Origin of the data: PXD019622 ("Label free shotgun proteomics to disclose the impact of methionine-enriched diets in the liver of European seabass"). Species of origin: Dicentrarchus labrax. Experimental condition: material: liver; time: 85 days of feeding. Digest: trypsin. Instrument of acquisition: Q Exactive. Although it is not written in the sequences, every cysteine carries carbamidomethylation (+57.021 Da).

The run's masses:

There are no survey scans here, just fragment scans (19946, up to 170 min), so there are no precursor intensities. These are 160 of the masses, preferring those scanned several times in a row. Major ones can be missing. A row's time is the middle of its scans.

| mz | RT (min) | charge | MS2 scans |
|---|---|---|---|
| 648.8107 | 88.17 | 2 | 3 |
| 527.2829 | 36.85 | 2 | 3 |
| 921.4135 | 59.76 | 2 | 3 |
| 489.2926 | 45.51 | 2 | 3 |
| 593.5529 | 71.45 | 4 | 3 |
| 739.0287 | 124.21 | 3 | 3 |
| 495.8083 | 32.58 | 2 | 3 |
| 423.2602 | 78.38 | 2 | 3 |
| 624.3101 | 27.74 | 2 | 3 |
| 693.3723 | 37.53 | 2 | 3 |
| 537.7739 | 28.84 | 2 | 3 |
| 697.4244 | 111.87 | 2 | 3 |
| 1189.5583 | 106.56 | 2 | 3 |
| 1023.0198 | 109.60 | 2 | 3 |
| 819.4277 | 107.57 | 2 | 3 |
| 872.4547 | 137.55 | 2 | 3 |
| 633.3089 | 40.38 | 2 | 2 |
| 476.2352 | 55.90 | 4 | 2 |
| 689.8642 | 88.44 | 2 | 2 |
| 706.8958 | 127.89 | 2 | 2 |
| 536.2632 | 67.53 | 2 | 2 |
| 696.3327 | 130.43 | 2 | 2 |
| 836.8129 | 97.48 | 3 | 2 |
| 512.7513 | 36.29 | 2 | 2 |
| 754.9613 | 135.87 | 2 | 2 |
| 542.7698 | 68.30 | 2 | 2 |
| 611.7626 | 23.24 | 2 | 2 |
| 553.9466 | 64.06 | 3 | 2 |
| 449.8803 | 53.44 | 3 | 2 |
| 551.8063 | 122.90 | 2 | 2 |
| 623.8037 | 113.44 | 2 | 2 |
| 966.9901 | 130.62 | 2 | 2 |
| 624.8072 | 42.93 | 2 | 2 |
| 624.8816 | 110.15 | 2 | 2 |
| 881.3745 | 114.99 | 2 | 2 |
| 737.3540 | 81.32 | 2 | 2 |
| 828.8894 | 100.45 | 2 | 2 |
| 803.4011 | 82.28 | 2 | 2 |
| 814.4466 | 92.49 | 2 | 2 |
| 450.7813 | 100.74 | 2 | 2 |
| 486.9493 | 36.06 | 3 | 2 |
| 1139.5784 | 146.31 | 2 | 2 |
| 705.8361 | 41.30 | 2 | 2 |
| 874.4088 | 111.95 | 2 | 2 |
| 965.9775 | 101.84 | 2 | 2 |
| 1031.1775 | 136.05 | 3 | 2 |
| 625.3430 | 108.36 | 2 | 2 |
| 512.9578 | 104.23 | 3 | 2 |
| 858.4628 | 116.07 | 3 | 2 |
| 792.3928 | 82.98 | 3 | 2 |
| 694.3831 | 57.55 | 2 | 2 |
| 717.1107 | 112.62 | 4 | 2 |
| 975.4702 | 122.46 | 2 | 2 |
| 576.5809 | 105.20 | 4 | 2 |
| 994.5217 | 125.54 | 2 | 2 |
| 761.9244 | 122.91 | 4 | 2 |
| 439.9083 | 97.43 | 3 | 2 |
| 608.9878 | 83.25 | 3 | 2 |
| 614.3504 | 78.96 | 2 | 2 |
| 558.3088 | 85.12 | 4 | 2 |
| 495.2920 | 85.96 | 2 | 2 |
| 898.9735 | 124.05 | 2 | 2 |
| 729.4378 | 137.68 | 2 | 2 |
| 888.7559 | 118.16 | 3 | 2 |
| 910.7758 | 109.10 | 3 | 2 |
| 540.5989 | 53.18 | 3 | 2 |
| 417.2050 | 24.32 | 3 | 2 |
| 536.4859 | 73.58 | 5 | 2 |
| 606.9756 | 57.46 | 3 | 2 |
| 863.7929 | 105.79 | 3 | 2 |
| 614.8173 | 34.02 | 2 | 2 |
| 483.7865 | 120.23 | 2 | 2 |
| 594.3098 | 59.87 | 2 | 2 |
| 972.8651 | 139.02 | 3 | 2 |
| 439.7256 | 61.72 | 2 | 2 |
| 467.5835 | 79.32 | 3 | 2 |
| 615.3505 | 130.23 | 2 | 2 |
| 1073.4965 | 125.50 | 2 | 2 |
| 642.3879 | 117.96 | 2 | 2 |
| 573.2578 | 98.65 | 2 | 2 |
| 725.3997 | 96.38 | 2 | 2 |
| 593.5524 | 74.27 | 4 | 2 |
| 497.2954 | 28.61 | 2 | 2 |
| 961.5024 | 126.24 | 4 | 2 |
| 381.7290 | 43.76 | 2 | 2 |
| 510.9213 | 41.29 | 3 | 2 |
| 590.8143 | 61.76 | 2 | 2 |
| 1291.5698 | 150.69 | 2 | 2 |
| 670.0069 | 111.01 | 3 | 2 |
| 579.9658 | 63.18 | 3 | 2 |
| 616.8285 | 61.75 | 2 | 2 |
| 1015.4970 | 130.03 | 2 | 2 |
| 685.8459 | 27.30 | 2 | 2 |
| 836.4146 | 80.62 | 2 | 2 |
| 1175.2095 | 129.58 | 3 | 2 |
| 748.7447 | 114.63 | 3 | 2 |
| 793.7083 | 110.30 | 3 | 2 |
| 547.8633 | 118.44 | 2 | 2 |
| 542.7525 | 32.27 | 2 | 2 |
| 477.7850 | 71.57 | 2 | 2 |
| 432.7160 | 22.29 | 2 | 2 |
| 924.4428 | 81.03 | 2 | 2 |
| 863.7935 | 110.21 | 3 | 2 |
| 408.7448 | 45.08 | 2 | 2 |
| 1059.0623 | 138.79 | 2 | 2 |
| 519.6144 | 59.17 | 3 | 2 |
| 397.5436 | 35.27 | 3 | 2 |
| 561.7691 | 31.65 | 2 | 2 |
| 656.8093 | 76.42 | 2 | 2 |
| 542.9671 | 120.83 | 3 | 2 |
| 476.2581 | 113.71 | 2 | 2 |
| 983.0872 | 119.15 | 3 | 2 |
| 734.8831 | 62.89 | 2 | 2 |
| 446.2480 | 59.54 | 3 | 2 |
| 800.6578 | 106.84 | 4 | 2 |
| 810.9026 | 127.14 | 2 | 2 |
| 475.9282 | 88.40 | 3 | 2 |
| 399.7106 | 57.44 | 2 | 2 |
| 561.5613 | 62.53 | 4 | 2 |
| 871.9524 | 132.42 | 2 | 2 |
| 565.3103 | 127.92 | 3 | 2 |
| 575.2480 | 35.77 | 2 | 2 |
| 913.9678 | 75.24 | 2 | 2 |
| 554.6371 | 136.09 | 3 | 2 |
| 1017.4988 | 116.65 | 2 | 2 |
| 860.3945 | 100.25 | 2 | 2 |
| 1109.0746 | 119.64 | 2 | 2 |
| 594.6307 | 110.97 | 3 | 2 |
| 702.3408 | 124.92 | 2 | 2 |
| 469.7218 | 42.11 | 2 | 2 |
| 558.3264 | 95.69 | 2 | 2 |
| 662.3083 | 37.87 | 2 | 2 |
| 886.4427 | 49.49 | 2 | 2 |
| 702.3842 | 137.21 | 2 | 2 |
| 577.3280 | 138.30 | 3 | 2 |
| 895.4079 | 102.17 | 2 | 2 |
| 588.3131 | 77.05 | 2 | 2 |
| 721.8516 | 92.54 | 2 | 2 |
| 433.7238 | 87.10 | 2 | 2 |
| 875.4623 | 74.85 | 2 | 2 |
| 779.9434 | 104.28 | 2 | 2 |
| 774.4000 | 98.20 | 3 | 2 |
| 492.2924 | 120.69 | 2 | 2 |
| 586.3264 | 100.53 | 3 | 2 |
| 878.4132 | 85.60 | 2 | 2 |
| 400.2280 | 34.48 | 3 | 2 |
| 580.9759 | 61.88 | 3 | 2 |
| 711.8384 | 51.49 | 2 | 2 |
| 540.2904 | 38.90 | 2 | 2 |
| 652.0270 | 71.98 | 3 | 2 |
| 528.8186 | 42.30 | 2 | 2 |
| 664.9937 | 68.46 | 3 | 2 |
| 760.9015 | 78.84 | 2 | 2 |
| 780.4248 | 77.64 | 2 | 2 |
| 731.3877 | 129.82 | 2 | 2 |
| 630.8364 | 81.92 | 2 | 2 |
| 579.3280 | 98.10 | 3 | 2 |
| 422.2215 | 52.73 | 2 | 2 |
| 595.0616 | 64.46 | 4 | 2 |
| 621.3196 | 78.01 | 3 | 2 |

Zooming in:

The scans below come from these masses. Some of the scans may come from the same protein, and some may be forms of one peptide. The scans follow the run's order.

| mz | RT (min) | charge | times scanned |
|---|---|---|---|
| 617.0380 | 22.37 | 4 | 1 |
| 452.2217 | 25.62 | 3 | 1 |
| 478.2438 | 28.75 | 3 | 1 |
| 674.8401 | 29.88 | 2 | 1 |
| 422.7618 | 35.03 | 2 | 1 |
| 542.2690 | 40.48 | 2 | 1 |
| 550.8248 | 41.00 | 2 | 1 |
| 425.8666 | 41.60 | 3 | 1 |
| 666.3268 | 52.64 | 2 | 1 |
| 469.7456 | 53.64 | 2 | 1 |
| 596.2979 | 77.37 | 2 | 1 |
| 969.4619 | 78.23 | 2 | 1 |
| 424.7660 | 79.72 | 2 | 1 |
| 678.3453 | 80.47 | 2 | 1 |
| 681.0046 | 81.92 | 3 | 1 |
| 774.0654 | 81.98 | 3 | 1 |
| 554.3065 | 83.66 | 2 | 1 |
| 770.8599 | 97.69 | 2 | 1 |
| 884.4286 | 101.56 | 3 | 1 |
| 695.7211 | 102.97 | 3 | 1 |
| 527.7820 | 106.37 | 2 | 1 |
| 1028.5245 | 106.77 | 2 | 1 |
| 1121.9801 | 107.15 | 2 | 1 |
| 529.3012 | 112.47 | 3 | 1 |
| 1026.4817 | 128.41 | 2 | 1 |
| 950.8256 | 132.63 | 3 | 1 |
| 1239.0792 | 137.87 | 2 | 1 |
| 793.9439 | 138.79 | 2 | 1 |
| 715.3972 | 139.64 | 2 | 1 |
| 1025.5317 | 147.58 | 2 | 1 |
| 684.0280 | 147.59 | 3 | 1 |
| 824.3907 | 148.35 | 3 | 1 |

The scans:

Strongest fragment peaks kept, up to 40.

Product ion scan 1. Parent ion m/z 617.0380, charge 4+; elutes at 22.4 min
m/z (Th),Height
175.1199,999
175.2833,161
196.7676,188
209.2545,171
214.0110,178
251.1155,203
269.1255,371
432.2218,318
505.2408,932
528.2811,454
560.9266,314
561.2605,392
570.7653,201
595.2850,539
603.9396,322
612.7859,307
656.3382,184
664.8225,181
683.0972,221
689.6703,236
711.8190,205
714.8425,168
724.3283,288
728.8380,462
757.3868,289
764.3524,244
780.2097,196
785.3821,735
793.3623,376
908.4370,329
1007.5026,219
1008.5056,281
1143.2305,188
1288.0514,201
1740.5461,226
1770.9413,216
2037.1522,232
Interpreted peaks: no ion series assigned
Assignment: unassigned

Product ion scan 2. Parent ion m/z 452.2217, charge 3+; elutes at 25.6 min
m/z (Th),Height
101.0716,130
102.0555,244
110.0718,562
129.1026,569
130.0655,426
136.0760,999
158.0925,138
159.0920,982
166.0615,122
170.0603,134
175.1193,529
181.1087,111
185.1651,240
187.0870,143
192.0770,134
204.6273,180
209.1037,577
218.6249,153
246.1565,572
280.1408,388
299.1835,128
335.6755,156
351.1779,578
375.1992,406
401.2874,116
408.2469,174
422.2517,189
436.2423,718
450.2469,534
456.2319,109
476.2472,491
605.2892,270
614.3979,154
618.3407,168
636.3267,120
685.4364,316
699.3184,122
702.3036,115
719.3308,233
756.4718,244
Interpreted peaks: 175.12 = y1; 246.16 = y2; 375.20 = y3; 476.25 = y4; 605.29 = y5; 719.33 = y6; 209.10 = b2; 280.14 = b3; 351.18 = b4; 450.25 = b5; 636.33 = b6; 158.09 = y1-NH3; 702.30 = y6-NH3; 181.11 = a2; 422.25 = a5; 102.06 = Imm-E; 110.07 = Imm-H; 159.09 = Imm-W
Assignment: AHAAVWNETEAR - secure

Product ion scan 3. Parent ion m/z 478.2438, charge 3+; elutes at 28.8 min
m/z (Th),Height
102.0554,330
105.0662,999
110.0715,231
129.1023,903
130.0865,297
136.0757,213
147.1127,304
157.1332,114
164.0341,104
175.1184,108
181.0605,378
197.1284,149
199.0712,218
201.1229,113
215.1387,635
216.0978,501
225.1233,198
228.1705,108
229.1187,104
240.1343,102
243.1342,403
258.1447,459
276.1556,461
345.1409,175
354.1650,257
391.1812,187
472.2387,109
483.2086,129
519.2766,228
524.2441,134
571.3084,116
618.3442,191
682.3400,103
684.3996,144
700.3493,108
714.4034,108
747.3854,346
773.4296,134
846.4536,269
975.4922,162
Interpreted peaks: 147.11 = y1; 276.16 = y2; 391.18 = y3; 519.28 = y4; 618.34 = y5; 747.39 = y6; 846.45 = y7; 975.49 = y8; 216.10 = b2; 345.14 = b3; 129.10 = y1-H2O; 130.09 = y1-NH3; 258.14 = y2-H2O; 199.07 = b2-NH3; 472.24 = p-H2O 3+; 102.06 = Imm-E
Assignment: SQELEVEVKDEK - secure

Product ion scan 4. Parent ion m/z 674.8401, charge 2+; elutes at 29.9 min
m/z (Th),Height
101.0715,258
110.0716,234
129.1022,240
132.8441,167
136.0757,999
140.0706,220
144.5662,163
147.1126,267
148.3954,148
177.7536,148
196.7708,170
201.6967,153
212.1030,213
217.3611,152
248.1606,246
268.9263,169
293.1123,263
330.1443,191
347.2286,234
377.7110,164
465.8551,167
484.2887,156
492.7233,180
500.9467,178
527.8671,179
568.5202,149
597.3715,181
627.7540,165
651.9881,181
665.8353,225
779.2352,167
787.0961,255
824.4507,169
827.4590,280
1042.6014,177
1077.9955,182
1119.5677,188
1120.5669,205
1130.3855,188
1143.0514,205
Interpreted peaks: 147.11 = y1; 248.16 = y2; 347.23 = y3; 484.29 = y4; 597.37 = y5; 827.46 = y7; 1119.57 = y9; 129.10 = y1-H2O; 212.10 = b2-H2O; 492.72 = b8-H2O 2+; 101.07 = a1; 665.84 = p-H2O 2+; 293.11 = YE internal; 110.07 = Imm-H; 136.08 = Imm-Y; 1120.57 = y9 isotope
Assignment: QTYETEIHVTK - secure

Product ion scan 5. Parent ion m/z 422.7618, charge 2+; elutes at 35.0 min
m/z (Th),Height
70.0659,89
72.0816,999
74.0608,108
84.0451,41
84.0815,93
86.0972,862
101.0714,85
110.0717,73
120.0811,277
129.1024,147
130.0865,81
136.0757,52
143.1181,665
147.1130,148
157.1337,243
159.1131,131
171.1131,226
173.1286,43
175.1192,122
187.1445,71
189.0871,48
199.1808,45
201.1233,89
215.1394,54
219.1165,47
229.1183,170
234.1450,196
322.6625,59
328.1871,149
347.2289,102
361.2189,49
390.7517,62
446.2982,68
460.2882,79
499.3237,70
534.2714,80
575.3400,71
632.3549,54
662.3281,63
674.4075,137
Interpreted peaks: 147.11 = y1; 234.15 = y2; 347.23 = y3; 446.30 = y4; 575.34 = y5; 674.41 = y6; 171.11 = b2; 129.10 = y1-H2O; 130.09 = y1-NH3; 215.14 = y4-NH3 2+; 143.12 = a2; 173.13 = IS-CO internal; 201.12 = IS internal; 229.12 = VE internal; 328.19 = VVE internal; 72.08 = Imm-V; 84.05 = Imm-E-H2O; 84.08 = Imm-K-NH3; 86.10 = Imm-L/I
Assignment: AVVEVISK - secure

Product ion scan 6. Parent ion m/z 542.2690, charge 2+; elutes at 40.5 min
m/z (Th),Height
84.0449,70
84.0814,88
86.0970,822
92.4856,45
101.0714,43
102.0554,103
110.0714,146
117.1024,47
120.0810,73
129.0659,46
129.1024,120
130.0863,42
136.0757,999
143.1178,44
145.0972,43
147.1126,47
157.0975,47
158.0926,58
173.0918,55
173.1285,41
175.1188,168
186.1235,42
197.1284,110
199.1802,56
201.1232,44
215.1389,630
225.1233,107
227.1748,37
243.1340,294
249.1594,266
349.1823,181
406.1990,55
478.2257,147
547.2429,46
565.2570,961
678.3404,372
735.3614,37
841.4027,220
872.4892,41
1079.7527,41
Interpreted peaks: 175.12 = y1; 349.18 = y3; 478.23 = y4; 565.26 = y5; 678.34 = y6; 841.40 = y7; 243.13 = b2; 406.20 = b3; 735.36 = b6; 158.09 = y1-NH3; 547.24 = y5-H2O; 225.12 = b2-H2O; 102.06 = a1; 215.14 = a2; 173.13 = IS-CO internal; 201.12 = IS internal; 84.04 = Imm-E-H2O; 86.10 = Imm-L/I; 136.08 = Imm-Y
Assignment: ELYISESSR - secure

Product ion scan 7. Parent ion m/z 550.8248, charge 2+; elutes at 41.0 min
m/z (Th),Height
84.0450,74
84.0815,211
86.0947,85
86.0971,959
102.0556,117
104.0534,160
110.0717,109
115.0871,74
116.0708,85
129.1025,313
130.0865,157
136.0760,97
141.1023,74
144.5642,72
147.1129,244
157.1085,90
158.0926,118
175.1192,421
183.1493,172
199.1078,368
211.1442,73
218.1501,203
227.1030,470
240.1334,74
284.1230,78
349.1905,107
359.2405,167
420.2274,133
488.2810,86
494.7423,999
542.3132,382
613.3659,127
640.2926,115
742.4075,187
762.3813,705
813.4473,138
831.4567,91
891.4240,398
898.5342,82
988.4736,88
Interpreted peaks: 175.12 = y1; 359.24 = y3; 488.28 = y4; 831.46 = y7; 613.37 = b5; 742.41 = b6; 813.45 = b7; 157.11 = y1-H2O; 158.09 = y1-NH3; 542.31 = p-NH3 2+; 84.05 = Imm-E-H2O; 86.10 = Imm-L/I; 102.06 = Imm-E
Assignment: RITIEEAIR - secure

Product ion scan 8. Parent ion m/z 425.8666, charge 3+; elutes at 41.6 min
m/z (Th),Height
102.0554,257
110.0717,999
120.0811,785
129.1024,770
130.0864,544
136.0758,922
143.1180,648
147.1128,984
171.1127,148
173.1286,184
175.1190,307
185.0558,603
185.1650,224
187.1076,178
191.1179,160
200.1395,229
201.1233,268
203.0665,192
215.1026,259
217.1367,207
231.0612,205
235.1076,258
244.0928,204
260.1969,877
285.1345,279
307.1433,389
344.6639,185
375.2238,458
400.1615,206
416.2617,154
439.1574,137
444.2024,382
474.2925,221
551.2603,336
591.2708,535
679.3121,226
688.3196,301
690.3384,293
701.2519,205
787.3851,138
Interpreted peaks: 147.11 = y1; 260.20 = y2; 375.22 = y3; 474.29 = y4; 400.16 = b3; 701.25 = b6; 129.10 = y1-H2O; 130.09 = y1-NH3; 235.11 = a2; 439.16 = HEGD internal; 102.06 = Imm-E; 110.07 = Imm-H; 120.08 = Imm-F
Assignment: DFHEGDTVDIK - secure

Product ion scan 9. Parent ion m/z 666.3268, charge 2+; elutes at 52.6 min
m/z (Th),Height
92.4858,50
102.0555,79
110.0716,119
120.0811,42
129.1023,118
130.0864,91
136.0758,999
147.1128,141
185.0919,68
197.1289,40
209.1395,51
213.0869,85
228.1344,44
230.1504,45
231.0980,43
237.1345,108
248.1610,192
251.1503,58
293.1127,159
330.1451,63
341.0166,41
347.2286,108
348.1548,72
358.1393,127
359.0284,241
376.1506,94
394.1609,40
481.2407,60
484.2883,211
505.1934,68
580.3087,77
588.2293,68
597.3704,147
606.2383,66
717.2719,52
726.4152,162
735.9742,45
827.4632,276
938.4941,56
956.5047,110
Relative to scan 4, the neutral mass is about 17.03 Da lighter. Recurring here: scan 4's y1, y2, y3, y4, y5 and y7.
Interpreted peaks: 147.11 = y1; 248.16 = y2; 347.23 = y3; 484.29 = y4; 597.37 = y5; 726.42 = y6; 827.46 = y7; 956.50 = y8; 213.09 = b2; 376.15 = b3; 505.19 = b4; 606.24 = b5; 129.10 = y1-H2O; 130.09 = y1-NH3; 230.15 = y2-H2O; 938.49 = y8-H2O; 358.14 = b3-H2O; 588.23 = b5-H2O; 717.27 = b6-H2O; 185.09 = a2; 348.15 = a3; 209.14 = HV-CO internal; 231.10 = ET internal; 237.13 = HV internal; 251.15 = IH internal; 293.11 = YE internal; 394.16 = TYE internal; 481.24 = TEIH internal; 102.06 = Imm-E; 110.07 = Imm-H; 136.08 = Imm-Y
Assignment: [-17.0265]-QTYETEIHVTK - secure

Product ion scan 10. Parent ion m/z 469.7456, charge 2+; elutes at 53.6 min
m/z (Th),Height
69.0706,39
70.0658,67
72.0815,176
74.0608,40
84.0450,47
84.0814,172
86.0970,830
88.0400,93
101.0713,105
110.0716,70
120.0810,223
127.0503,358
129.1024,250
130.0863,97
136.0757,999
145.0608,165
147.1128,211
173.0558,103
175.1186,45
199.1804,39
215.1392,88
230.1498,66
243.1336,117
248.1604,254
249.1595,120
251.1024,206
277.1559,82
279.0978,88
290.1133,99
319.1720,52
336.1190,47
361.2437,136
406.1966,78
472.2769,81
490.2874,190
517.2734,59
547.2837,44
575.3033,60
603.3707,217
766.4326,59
Interpreted peaks: 147.11 = y1; 248.16 = y2; 361.24 = y3; 490.29 = y4; 603.37 = y5; 766.43 = y6; 173.06 = b2; 336.12 = b3; 129.10 = y1-H2O; 130.09 = y1-NH3; 230.15 = y2-H2O; 472.28 = y4-H2O; 145.06 = a2; 215.14 = IT internal; 243.13 = LE internal; 249.16 = YL-CO internal; 251.10 = DY-CO internal; 277.16 = YL internal; 279.10 = DY internal; 406.20 = YLE internal; 74.06 = Imm-T; 84.05 = Imm-E-H2O; 84.08 = Imm-K-NH3; 86.10 = Imm-L/I; 88.04 = Imm-D; 136.08 = Imm-Y
Assignment: GDYLEITK - secure

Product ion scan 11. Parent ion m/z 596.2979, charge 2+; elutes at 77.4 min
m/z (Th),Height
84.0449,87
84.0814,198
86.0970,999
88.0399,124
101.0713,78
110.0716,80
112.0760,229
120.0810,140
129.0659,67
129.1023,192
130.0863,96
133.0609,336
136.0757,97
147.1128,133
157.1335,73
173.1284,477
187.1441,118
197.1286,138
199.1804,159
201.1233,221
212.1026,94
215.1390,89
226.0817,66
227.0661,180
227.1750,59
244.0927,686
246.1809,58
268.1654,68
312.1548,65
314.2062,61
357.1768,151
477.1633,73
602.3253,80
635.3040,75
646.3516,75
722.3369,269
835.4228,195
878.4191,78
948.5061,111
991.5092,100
Interpreted peaks: 147.11 = y1; 246.18 = y2; 635.30 = y5; 722.34 = y6; 835.42 = y7; 948.51 = y8; 244.09 = b2; 357.18 = b3; 129.10 = y1-H2O; 130.09 = y1-NH3; 226.08 = b2-H2O; 227.07 = b2-NH3; 88.04 = a1; 173.13 = LS-CO internal; 199.18 = LL-CO internal; 201.12 = LS internal; 227.18 = LL internal; 314.21 = LLS internal; 477.16 = SMEE internal; 84.04 = Imm-E-H2O; 84.08 = Imm-K-NH3; 86.10 = Imm-L/I; 101.07 = Imm-Q
Assignment: DQLLSMEEVK - secure

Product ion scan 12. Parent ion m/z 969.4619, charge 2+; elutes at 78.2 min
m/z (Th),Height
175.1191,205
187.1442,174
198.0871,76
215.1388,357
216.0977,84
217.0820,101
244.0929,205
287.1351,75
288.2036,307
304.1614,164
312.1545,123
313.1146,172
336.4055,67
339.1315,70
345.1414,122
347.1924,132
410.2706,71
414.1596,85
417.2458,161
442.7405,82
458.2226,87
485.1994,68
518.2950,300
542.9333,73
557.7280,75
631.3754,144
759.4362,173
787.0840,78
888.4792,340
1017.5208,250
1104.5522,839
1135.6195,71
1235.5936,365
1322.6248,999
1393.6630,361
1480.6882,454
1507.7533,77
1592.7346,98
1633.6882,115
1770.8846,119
Interpreted peaks: 175.12 = y1; 288.20 = y2; 417.25 = y3; 518.30 = y4; 631.38 = y5; 759.44 = y6; 888.48 = y7; 1017.52 = y8; 1104.55 = y9; 1235.59 = y10; 1322.62 = y11; 1393.66 = y12; 1480.69 = y13; 215.14 = b2; 458.22 = b4; 312.15 = b3-H2O; 1633.69 = b15-NH3; 187.14 = a2; 198.09 = QS-H2O internal; 216.10 = QS internal; 217.08 = TD internal; 244.09 = DQ internal; 287.14 = QSA internal; 345.14 = TDQ internal
Assignment: LTDQSASMSEEQLTELR - secure

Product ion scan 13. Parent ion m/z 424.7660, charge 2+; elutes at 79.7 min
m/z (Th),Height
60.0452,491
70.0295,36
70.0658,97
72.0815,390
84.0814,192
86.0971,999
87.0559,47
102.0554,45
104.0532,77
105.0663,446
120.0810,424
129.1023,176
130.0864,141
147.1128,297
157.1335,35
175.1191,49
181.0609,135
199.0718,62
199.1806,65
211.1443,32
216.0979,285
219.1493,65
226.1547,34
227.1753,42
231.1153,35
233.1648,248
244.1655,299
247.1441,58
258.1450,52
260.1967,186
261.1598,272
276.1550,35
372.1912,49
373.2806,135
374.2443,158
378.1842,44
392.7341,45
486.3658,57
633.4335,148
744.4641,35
Interpreted peaks: 147.11 = y1; 260.20 = y2; 373.28 = y3; 486.37 = y4; 633.43 = y5; 216.10 = b2; 129.10 = y1-H2O; 130.09 = y1-NH3; 744.46 = y6-NH3; 199.07 = b2-NH3; 60.05 = a1; 199.18 = LL-CO internal; 227.18 = LL internal; 233.16 = FL-CO internal; 261.16 = FL internal; 374.24 = FLL internal; 84.08 = Imm-K-NH3; 86.10 = Imm-L/I; 120.08 = Imm-F
Assignment: SQFLLLK - secure

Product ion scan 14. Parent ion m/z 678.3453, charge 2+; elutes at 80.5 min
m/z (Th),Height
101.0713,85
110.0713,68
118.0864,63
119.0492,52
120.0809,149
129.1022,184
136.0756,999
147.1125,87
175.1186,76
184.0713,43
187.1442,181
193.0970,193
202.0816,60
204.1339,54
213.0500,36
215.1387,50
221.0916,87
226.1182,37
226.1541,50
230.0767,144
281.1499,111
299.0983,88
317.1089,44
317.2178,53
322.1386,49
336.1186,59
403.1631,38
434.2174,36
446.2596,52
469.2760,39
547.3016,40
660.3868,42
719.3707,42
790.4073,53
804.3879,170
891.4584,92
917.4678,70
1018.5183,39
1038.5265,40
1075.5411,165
Interpreted peaks: 118.09 = y1; 281.15 = y2; 226.15 = b2; 469.28 = b5; 804.39 = b8; 917.47 = b9; 1018.52 = b10; 1075.54 = b11; 187.14 = IT-CO internal; 193.10 = GY-CO internal; 215.14 = IT internal; 221.09 = GY internal; 322.14 = TGY internal; 336.12 = GYD internal; 136.08 = Imm-Y
Assignment: KPTAAGYDITGYV - secure
Another precursor seems to contribute: NDSFTACIELGK, charge 2, m/z 677.82; its peaks: 147.11 = y1; 204.13 = y2; 230.08 = b2; 317.11 = b3; 317.22 = y3; 446.26 = y4; 719.37 = y6; 790.41 = y7; 891.46 = y8; 1038.53 = y9

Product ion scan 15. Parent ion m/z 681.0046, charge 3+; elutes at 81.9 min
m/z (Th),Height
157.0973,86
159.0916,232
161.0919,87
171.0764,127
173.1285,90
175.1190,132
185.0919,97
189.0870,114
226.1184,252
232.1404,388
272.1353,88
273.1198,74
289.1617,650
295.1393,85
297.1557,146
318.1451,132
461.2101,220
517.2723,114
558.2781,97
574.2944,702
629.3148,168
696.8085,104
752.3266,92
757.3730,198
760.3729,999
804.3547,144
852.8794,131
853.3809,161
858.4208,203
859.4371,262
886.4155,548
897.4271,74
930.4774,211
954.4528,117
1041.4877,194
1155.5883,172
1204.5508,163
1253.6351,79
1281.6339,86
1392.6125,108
Interpreted peaks: 175.12 = y1; 232.14 = y2; 517.27 = y5; 574.29 = y6; 760.37 = y7; 859.44 = y8; 930.48 = y9; 1155.59 = y11; 558.28 = b4; 629.31 = b5; 757.37 = b6; 886.42 = b7; 1281.63 = b11; 858.42 = a7; 1253.64 = a11; 226.12 = PQ internal; 297.16 = PQA internal; 159.09 = Imm-W
Assignment: RQSWAQEPQAVWGGIDGR - secure
Another precursor seems to contribute: STFPSQGMYSGHWLGDNR, charge 3, m/z 680.64; its peaks: 189.09 = b2; 289.16 = y2; 461.21 = y4; 897.43 = y7; 954.45 = y8; 1041.49 = y9; 1204.55 = y10; 1392.61 = y12

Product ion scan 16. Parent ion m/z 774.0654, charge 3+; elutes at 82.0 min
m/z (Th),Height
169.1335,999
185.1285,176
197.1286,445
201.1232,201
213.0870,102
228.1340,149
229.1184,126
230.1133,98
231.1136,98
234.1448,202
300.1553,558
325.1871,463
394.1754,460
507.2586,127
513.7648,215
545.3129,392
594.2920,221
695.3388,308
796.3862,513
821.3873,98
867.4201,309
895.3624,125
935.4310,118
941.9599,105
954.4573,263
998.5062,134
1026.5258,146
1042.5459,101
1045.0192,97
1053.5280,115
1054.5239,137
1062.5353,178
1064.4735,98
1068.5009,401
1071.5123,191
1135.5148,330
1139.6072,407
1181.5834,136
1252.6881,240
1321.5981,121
Interpreted peaks: 234.14 = y2; 394.18 = y3; 507.26 = y4; 594.29 = y5; 695.34 = y6; 796.39 = y7; 867.42 = y8; 954.46 = y9; 1068.50 = y10; 1181.58 = y11; 941.96 = y17 2+; 998.51 = y18 2+; 1062.54 = y19 2+; 197.13 = b2; 325.19 = b3; 1026.53 = b9; 513.76 = b9 2+; 1139.61 = b10; 1252.69 = b11; 1053.53 = y19-H2O 2+; 169.13 = a2; 201.12 = LS internal; 228.13 = VQ internal
Assignment: PVQLSDRETLLNSATTSLCSK - secure

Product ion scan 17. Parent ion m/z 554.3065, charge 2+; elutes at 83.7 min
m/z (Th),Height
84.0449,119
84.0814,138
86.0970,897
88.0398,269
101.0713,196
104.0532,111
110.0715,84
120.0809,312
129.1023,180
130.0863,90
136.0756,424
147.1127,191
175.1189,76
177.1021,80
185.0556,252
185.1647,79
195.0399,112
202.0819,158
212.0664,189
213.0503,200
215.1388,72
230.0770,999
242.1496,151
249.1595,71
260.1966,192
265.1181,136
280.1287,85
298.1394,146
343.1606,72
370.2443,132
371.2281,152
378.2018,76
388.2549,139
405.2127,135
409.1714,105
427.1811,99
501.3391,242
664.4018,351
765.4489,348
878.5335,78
Interpreted peaks: 147.11 = y1; 260.20 = y2; 388.25 = y3; 501.34 = y4; 664.40 = y5; 765.45 = y6; 878.53 = y7; 230.08 = b2; 343.16 = b3; 129.10 = y1-H2O; 130.09 = y1-NH3; 370.24 = y3-H2O; 371.23 = y3-NH3; 212.07 = b2-H2O; 213.05 = b2-NH3; 427.18 = b4-NH3; 88.04 = a1; 202.08 = a2; 215.14 = LT internal; 242.15 = LQ internal; 265.12 = TY internal; 378.20 = LTY internal; 405.21 = YLQ internal; 84.04 = Imm-Q-NH3; 84.08 = Imm-K-NH3; 86.10 = Imm-L/I; 101.07 = Imm-Q; 136.08 = Imm-Y
Assignment: DNLTYLQLK - secure

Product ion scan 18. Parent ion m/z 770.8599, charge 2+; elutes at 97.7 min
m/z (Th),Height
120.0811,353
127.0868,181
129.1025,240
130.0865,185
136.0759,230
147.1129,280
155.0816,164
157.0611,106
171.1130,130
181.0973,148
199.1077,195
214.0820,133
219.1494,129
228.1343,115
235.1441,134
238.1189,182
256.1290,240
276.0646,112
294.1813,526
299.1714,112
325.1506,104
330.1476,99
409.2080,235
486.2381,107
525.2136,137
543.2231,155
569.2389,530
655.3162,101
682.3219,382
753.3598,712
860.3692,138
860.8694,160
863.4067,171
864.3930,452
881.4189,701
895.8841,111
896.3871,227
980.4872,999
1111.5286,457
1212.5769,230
Interpreted peaks: 147.11 = y1; 294.18 = y2; 409.21 = y3; 569.24 = y4; 682.32 = y5; 753.36 = y6; 881.42 = y7; 980.49 = y8; 1111.53 = y9; 1212.58 = y10; 655.32 = y11 2+; 129.10 = y1-H2O; 130.09 = y1-NH3; 863.41 = y7-H2O; 864.39 = y7-NH3; 157.06 = b2-H2O; 214.08 = b3-H2O; 543.22 = b6-H2O; 127.09 = GP-CO internal; 155.08 = GP internal; 171.11 = PT-CO internal; 181.10 = PT-H2O internal; 199.11 = PT internal; 228.13 = VQ internal; 238.12 = GPT-H2O internal; 256.13 = GPT internal; 276.06 = CD internal; 299.17 = VQA internal; 330.15 = PTM internal; 120.08 = Imm-F
Assignment: SSGPTMVQALCDFK - secure

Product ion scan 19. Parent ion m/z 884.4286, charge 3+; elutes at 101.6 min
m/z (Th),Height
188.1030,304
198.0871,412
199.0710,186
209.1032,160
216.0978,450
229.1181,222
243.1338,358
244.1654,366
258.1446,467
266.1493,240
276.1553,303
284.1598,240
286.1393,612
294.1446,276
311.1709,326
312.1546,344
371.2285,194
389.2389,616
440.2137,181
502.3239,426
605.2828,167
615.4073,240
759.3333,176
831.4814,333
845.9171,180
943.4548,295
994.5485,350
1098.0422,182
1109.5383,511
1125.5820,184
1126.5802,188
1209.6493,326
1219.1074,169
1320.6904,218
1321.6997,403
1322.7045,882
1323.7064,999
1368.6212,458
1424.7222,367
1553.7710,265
Interpreted peaks: 276.16 = y2; 389.24 = y3; 502.32 = y4; 615.41 = y5; 831.48 = y7; 994.55 = y8; 1424.72 = y12; 1553.77 = y13; 845.92 = y14 2+; 216.10 = b2; 258.14 = y2-H2O; 371.23 = y3-H2O; 198.09 = b2-H2O; 199.07 = b2-NH3; 311.17 = b3-H2O; 312.15 = b3-NH3; 440.21 = b4-H2O; 759.33 = b7-H2O; 943.45 = b9-H2O; 605.28 = b11-H2O 2+; 188.10 = a2; 209.10 = AH internal; 243.13 = IE internal
Assignment: QSIETSMLAHESQSQYSELLLEK - probable

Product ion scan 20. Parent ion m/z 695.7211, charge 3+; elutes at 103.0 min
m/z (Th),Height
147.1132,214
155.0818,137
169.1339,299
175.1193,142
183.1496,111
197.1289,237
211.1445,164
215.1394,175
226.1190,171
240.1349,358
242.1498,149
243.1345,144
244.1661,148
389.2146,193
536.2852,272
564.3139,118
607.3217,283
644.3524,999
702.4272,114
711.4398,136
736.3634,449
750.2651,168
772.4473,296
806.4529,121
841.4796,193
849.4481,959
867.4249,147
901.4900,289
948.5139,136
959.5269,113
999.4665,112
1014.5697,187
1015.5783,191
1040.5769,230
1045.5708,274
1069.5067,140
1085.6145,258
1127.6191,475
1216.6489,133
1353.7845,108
Interpreted peaks: 147.11 = y1; 389.21 = y4; 536.29 = y5; 607.32 = y6; 736.36 = y7; 849.45 = y8; 948.51 = y9; 1045.57 = y10; 711.44 = b6; 1040.58 = b9; 211.14 = b2-NH3
Assignment: VKEQLLQSNPVLEAFGNAK - probable

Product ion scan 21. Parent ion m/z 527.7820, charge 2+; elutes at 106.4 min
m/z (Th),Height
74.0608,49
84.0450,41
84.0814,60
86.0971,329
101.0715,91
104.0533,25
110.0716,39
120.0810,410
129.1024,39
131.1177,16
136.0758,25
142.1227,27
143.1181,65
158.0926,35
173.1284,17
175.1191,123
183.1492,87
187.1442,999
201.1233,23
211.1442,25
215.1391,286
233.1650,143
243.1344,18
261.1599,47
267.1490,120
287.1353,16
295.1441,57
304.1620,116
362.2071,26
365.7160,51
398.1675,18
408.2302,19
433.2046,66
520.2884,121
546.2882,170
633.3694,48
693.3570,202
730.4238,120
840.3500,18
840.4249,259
Interpreted peaks: 175.12 = y1; 304.16 = y2; 433.20 = y3; 546.29 = y4; 693.36 = y5; 840.42 = y6; 215.14 = b2; 362.21 = b3; 158.09 = y1-NH3; 287.14 = y2-NH3; 74.06 = a1; 187.14 = a2; 233.17 = LF-CO internal; 243.13 = LE internal; 261.16 = LF internal; 267.15 = FF-CO internal; 295.14 = FF internal; 408.23 = LFF internal; 84.05 = Imm-E-H2O; 86.10 = Imm-L/I; 120.08 = Imm-F
Assignment: TLFFLEER - secure

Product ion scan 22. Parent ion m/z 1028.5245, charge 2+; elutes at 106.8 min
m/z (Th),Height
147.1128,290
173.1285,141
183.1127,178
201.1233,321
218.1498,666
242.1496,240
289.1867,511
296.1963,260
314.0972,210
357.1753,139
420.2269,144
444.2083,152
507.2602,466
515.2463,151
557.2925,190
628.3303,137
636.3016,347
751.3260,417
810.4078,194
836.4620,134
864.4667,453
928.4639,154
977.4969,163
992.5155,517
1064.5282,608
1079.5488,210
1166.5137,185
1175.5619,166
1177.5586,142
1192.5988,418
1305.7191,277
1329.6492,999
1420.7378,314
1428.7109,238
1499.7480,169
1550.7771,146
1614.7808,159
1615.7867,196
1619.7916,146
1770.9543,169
Interpreted peaks: 147.11 = y1; 218.15 = y2; 289.19 = y3; 420.23 = y4; 507.26 = y5; 636.30 = y6; 751.33 = y7; 977.50 = y9; 1064.53 = y10; 1329.65 = y12; 1428.71 = y13; 1499.75 = y14; 1614.78 = y15; 928.46 = y17 2+; 201.12 = b2; 557.29 = b5; 628.33 = b6; 992.52 = b9; 1079.55 = b10; 1305.72 = b12; 1420.74 = b13; 1175.56 = y11-NH3; 183.11 = b2-H2O; 296.20 = b3-H2O; 1619.79 = b15-NH3; 173.13 = a2; 242.15 = LQ internal; 357.18 = LQD internal; 444.21 = SLQD internal; 1615.79 = y15 isotope
Assignment: LSLQDAVHQSIIDESMAAK - secure

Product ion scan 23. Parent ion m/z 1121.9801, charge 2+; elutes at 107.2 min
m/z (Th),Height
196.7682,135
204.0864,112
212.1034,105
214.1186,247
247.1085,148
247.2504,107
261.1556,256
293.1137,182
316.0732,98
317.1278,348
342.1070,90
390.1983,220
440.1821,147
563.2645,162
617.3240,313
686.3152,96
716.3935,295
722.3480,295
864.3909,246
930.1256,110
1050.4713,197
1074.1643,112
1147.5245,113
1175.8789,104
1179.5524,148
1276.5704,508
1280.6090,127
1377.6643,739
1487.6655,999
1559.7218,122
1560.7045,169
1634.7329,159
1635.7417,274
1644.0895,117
Interpreted peaks: 563.26 = y5; 864.39 = y8; 1050.47 = y9; 1276.57 = y11; 1487.67 = y13; 1634.73 = y14; 317.13 = b3; 440.18 = YEF internal; 1635.74 = y14 isotope
Assignment: MGQYEFPNPEWSDVSEEAK - probable

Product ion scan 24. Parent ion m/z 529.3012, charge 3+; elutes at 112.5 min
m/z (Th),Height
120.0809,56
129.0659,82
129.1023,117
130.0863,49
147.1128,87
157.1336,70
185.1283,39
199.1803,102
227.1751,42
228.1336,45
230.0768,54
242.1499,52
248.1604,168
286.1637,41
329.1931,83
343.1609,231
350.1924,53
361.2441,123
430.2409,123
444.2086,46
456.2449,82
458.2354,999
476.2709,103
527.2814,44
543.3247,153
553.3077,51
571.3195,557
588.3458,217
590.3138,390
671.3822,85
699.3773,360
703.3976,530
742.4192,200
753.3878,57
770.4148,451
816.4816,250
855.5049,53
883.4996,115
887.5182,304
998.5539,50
Interpreted peaks: 147.11 = y1; 248.16 = y2; 361.24 = y3; 476.27 = y4; 590.31 = y5; 703.40 = y6; 816.48 = y7; 887.52 = y8; 329.19 = b3; 458.24 = b4; 571.32 = b5; 286.16 = b5 2+; 699.38 = b6; 350.19 = b6 2+; 770.41 = b7; 883.50 = b8; 129.10 = y1-H2O; 130.09 = y1-NH3; 998.55 = y9-NH3; 553.31 = b5-H2O; 753.39 = b7-NH3; 430.24 = a4; 543.32 = a5; 671.38 = a6; 742.42 = a7; 855.50 = a8; 157.13 = AL-CO internal; 185.13 = AL internal; 199.18 = LI-CO internal; 227.18 = LI internal; 228.13 = IN internal; 230.08 = ND internal; 242.15 = LQ internal; 343.16 = IND internal; 444.21 = NDLT internal; 456.24 = LIND internal
Assignment: RTAELQALINDLTK - secure

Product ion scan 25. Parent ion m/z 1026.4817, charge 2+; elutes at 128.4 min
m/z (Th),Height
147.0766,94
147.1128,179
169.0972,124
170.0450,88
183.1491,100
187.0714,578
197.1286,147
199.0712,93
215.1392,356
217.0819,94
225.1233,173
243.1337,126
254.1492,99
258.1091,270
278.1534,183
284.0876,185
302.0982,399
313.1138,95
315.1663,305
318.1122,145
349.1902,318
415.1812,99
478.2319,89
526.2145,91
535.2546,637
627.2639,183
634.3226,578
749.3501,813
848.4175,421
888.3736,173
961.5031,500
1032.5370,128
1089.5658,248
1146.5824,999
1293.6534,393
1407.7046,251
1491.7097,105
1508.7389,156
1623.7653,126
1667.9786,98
Interpreted peaks: 147.11 = y1; 278.15 = y2; 349.19 = y3; 478.23 = y4; 535.25 = y5; 634.32 = y6; 749.35 = y7; 848.42 = y8; 961.50 = y9; 1032.54 = y10; 1089.57 = y11; 1146.58 = y12; 1293.65 = y13; 1407.70 = y14; 1508.74 = y15; 1623.77 = y16; 243.13 = b2; 1491.71 = y15-NH3; 225.12 = b2-H2O; 526.21 = b5-H2O; 627.26 = b6-H2O; 888.37 = b8-H2O; 215.14 = a2; 187.07 = GE internal; 199.07 = DT-H2O internal; 217.08 = DT internal; 258.11 = GEA internal; 284.09 = GED-H2O internal; 302.10 = GED internal; 415.18 = LGED internal
Assignment: ELGEDTNFGGALVDVGEAMK - secure

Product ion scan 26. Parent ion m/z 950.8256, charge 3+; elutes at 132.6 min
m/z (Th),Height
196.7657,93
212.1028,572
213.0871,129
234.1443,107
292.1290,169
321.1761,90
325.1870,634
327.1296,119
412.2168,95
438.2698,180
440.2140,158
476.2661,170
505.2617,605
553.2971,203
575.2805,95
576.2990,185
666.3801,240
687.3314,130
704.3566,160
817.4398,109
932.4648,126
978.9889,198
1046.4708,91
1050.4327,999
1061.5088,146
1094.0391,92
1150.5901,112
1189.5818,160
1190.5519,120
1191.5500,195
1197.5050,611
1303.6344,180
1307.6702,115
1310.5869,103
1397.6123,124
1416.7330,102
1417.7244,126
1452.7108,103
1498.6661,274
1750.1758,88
Interpreted peaks: 234.14 = y2; 321.18 = y3; 505.26 = y5; 576.30 = y6; 704.36 = y7; 817.44 = y8; 932.46 = y9; 1061.51 = y10; 1190.55 = y11; 1303.63 = y12; 978.99 = y18 2+; 440.21 = b4; 553.30 = b5; 666.38 = b6; 687.33 = y7-NH3; 1417.72 = b13-NH3; 412.22 = a4; 325.19 = PNI internal; 327.13 = DPN internal; 438.27 = PNIL internal
Assignment: IDPNILLDPADEKLLEEDIQAPSSSK - secure

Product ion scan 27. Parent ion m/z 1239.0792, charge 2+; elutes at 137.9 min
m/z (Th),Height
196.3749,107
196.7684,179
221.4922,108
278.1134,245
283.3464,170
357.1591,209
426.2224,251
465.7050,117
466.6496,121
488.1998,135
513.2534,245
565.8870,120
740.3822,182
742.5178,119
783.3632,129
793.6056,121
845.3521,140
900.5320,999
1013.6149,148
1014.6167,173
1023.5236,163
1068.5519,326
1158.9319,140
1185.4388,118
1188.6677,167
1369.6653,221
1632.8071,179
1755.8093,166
Interpreted peaks: 426.22 = y3; 513.25 = y4; 740.38 = y6; 1068.55 = y9; 1369.67 = y11; 1755.81 = y14; 278.11 = b2
Assignment: YNLSMLEQEWDSLQNISHNR - probable

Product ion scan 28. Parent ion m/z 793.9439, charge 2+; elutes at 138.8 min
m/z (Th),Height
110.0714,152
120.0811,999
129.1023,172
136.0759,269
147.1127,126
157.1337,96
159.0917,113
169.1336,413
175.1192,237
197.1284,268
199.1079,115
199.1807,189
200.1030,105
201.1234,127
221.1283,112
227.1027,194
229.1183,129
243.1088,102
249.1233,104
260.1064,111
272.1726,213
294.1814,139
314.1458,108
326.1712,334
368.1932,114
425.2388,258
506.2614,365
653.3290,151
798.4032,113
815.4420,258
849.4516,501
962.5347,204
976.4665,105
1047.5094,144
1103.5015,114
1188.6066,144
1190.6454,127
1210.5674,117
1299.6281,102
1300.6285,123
Interpreted peaks: 147.11 = y1; 294.18 = y2; 506.26 = y4; 653.33 = y5; 849.45 = y7; 962.53 = y8; 1190.65 = y10; 201.12 = b2; 129.10 = y1-H2O; 326.17 = PVE internal; 425.24 = PVEV internal; 120.08 = Imm-F
Assignment: VTPVEVLPVFPDFK - secure
Another precursor seems to contribute: AGANVMQTFTFYASDDKLENR, charge 3, m/z 793.37; its peaks: 175.12 = y1; 200.10 = b3; 314.15 = b4; 976.47 = y8; 1047.51 = y9; 1210.57 = y10

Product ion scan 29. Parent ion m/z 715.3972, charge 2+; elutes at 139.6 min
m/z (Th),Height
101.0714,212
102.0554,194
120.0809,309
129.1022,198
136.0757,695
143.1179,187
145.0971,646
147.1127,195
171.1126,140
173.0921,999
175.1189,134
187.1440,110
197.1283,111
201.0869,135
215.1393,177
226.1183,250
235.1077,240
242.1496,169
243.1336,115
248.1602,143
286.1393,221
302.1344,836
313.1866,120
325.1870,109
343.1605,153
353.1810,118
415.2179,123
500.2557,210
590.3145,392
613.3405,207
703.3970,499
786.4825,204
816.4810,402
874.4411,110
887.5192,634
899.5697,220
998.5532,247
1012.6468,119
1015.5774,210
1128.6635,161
Compared with scan 24, this peptide measures about 156.10 Da lighter. The peaks in common include scan 24's y1, y2, y5, y6, y7 and y8. Moved by the same mass: that scan's b3 to 173.09 (b2 here), b4 to 302.13 (b3 here), b5 to 415.22 (b4 here).
Interpreted peaks: 147.11 = y1; 248.16 = y2; 590.31 = y5; 703.40 = y6; 816.48 = y7; 887.52 = y8; 1015.58 = y9; 1128.66 = y10; 173.09 = b2; 302.13 = b3; 415.22 = b4; 129.10 = y1-H2O; 998.55 = y9-NH3; 145.10 = a2; 187.14 = LT-CO internal; 197.13 = LT-H2O internal; 201.09 = AE internal; 215.14 = LT internal; 242.15 = LQ internal; 243.13 = EL internal; 313.19 = LQA internal; 343.16 = IND internal; 101.07 = Imm-Q; 102.06 = Imm-E
Assignment: TAELQALINDLTK - secure

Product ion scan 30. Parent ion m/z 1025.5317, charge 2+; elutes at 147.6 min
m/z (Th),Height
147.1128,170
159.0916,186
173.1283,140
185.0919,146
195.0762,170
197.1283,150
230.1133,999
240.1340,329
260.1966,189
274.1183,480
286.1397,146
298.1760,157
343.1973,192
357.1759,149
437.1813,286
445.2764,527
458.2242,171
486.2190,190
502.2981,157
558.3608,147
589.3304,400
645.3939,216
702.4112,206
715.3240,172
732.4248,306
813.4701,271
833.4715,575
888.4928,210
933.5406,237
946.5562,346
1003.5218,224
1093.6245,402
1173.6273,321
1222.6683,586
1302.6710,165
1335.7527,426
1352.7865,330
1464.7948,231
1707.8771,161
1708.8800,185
Interpreted peaks: 147.11 = y1; 260.20 = y2; 445.28 = y4; 558.36 = y5; 645.39 = y6; 732.42 = y7; 833.47 = y8; 946.56 = y9; 1093.62 = y10; 1222.67 = y11; 1335.75 = y12; 1464.79 = y13; 1707.88 = y15; 230.11 = b2; 343.20 = b3; 458.22 = b4; 715.32 = b6; 357.18 = QLD internal; 486.22 = LDQE internal; 1708.88 = y15 isotope
Assignment: TQLDQEIEFLTSSIGQLK - probable

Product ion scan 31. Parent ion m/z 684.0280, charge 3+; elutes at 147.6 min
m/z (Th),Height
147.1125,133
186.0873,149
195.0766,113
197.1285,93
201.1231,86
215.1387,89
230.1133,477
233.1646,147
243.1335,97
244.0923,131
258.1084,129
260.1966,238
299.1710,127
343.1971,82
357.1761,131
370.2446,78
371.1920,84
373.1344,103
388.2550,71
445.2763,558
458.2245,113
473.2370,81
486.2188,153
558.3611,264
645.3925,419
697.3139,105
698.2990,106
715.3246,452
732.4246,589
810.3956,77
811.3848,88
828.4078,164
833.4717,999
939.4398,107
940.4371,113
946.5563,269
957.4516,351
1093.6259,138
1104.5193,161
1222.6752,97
The same neutral mass as scan 30, in a different charge state and at about the same time. Shared peaks include scan 30's y4, y5, y6, y7, y8, y9, y10 and y11.
Interpreted peaks: 147.11 = y1; 260.20 = y2; 388.26 = y3; 445.28 = y4; 558.36 = y5; 645.39 = y6; 732.42 = y7; 833.47 = y8; 946.56 = y9; 1093.63 = y10; 1222.68 = y11; 230.11 = b2; 343.20 = b3; 458.22 = b4; 715.32 = b6; 828.41 = b7; 957.45 = b8; 1104.52 = b9; 370.24 = y3-H2O; 697.31 = b6-H2O; 698.30 = b6-NH3; 810.40 = b7-H2O; 811.38 = b7-NH3; 939.44 = b8-H2O; 186.09 = GQ internal; 197.13 = LT-H2O internal; 201.12 = SI internal; 215.14 = LT internal; 243.13 = EI internal; 244.09 = DQ internal; 258.11 = QE internal; 299.17 = IGQ internal; 357.18 = QLD internal; 371.19 = QEI internal; 373.13 = DQE internal; 486.22 = LDQE internal; 940.44 = b8-H2O isotope
Assignment: TQLDQEIEFLTSSIGQLK - secure

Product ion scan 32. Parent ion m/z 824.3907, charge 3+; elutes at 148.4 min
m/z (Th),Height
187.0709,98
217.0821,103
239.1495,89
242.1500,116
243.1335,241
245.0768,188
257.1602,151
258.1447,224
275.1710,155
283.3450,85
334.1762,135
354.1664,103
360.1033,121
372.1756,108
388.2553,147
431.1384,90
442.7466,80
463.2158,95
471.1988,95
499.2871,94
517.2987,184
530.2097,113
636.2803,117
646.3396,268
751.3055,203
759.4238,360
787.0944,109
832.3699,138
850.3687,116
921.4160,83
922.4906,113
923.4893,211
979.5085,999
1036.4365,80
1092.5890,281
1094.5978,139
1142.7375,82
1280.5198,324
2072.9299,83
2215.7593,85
Interpreted peaks: 275.17 = y2; 388.26 = y3; 517.30 = y4; 646.34 = y5; 759.42 = y6; 922.49 = y7; 979.51 = y8; 1092.59 = y9; 636.28 = b6; 751.31 = b7; 850.37 = b8; 921.42 = b9; 1036.44 = b10; 1280.52 = b12; 257.16 = y2-H2O; 258.14 = y2-NH3; 499.29 = y4-H2O; 471.20 = b5-H2O; 832.37 = b8-H2O; 187.07 = AD internal; 217.08 = DE-CO internal; 242.15 = LQ internal; 243.13 = LE internal; 245.08 = DE internal; 334.18 = LGY internal; 354.17 = LEE-H2O internal; 360.10 = DED internal; 372.18 = LEE internal; 431.14 = ADED internal; 463.22 = GYLE internal
Assignment: MGQTAFDVADEDVLGYLEELQK - secure

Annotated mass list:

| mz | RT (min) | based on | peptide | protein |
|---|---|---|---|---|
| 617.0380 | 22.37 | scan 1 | unknown | - |
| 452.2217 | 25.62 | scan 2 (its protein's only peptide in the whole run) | AHAAVWNETEAR | aip (rests on one peptide) |
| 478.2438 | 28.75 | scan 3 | SQELEVEVKDEK | Extended synaptotagmin-2 (A0A8C4ILL3) |
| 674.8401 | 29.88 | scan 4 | QTYETEIHVTK | Desmoplakin a (A0A8C4HWH1) |
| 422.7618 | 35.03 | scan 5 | AVVEVISK | sh3gl1b |
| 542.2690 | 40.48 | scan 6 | ELYISESSR | ftr82 |
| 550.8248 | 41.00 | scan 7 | RITIEEAIR | Desmoplakin a (A0A8C4HWH1) |
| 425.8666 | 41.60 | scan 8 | DFHEGDTVDIK | tm9sf4 |
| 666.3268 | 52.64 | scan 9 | [-17.0265]-QTYETEIHVTK | Desmoplakin a (A0A8C4HWH1) |
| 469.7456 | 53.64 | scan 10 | GDYLEITK | myo1b |
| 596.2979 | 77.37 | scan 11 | DQLLSMEEVK | a variant or close relative of Desmoplakin a (A0A8C4HWH1) |
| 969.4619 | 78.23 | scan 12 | LTDQSASMSEEQLTELR | spats2 |
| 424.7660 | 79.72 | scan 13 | SQFLLLK | myo1b |
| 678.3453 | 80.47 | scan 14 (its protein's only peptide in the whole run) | KPTAAGYDITGYV | cldn2 (rests on one peptide) |
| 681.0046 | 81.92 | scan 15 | RQSWAQEPQAVWGGIDGR | Metadherin a (A0A8C4HU69) |
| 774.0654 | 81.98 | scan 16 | PVQLSDRETLLNSATTSLCSK | cct4 |
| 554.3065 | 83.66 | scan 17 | DNLTYLQLK | Desmoplakin a (A0A8C4HWH1) |
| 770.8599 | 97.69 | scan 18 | SSGPTMVQALCDFK | Desmoplakin a (A0A8C4HWH1) |
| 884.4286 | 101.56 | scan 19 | QSIETSMLAHESQSQYSELLLEK | Desmoplakin a (A0A8C4HWH1) |
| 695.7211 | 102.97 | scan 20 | VKEQLLQSNPVLEAFGNAK | myo1b |
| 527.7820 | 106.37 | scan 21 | TLFFLEER | myo1b |
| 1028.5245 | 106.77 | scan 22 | LSLQDAVHQSIIDESMAAK | Desmoplakin a (A0A8C4HWH1) |
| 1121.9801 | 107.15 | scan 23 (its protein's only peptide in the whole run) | MGQYEFPNPEWSDVSEEAK | mapkapk2a (rests on one peptide) |
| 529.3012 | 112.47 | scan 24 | RTAELQALINDLTK | Desmoplakin a (A0A8C4HWH1) |
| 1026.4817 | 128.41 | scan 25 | ELGEDTNFGGALVDVGEAMK | sh3gl1b |
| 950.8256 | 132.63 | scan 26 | IDPNILLDPADEKLLEEDIQAPSSSK | RNA polymerase II-associated factor 1 homolog (A0A8C4I6J0) |
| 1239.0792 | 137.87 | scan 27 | YNLSMLEQEWDSLQNISHNR | Desmoplakin a (A0A8C4HWH1) |
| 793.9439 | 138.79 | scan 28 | VTPVEVLPVFPDFK | RNA polymerase II-associated factor 1 homolog (A0A8C4I6J0) |
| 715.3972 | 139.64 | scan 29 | TAELQALINDLTK | Desmoplakin a (A0A8C4HWH1) |
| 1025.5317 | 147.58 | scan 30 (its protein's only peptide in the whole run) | TQLDQEIEFLTSSIGQLK | Prefoldin 5 (A0A8P4GFZ6) (rests on one peptide) |
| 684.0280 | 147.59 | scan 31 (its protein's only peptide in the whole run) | TQLDQEIEFLTSSIGQLK | Prefoldin 5 (A0A8P4GFZ6) (rests on one peptide) |
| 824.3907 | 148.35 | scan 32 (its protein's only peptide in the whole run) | MGQTAFDVADEDVLGYLEELQK | ppp1r12a (rests on one peptide) |

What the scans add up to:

- Scans 4, 7, 9, 11, 17, 18, 19, 22, 24, 27 and 29: 10 peptides of Desmoplakin a (LOC127373778, A0A8C4HWH1) or of its close relatives.
- Scans 5 and 25: 2 peptides of Endophilin-A2 (sh3gl1b, A0A8C4GNM9). These scans cover residues 49-56 and 106-125 of its 370 residues.
- Scans 10, 13, 20 and 21: 4 peptides of Unconventional myosin-Ib (myo1b, A0A8C4HEV1). These scans cover residues 135-153, 689-696, 719-725 and 991-998 of its 1166 residues.
- Scans 26 and 28: 2 peptides of RNA polymerase II-associated factor 1 homolog (A0A8C4I6J0). These scans cover residues 94-119 and 199-212 of its 538 residues.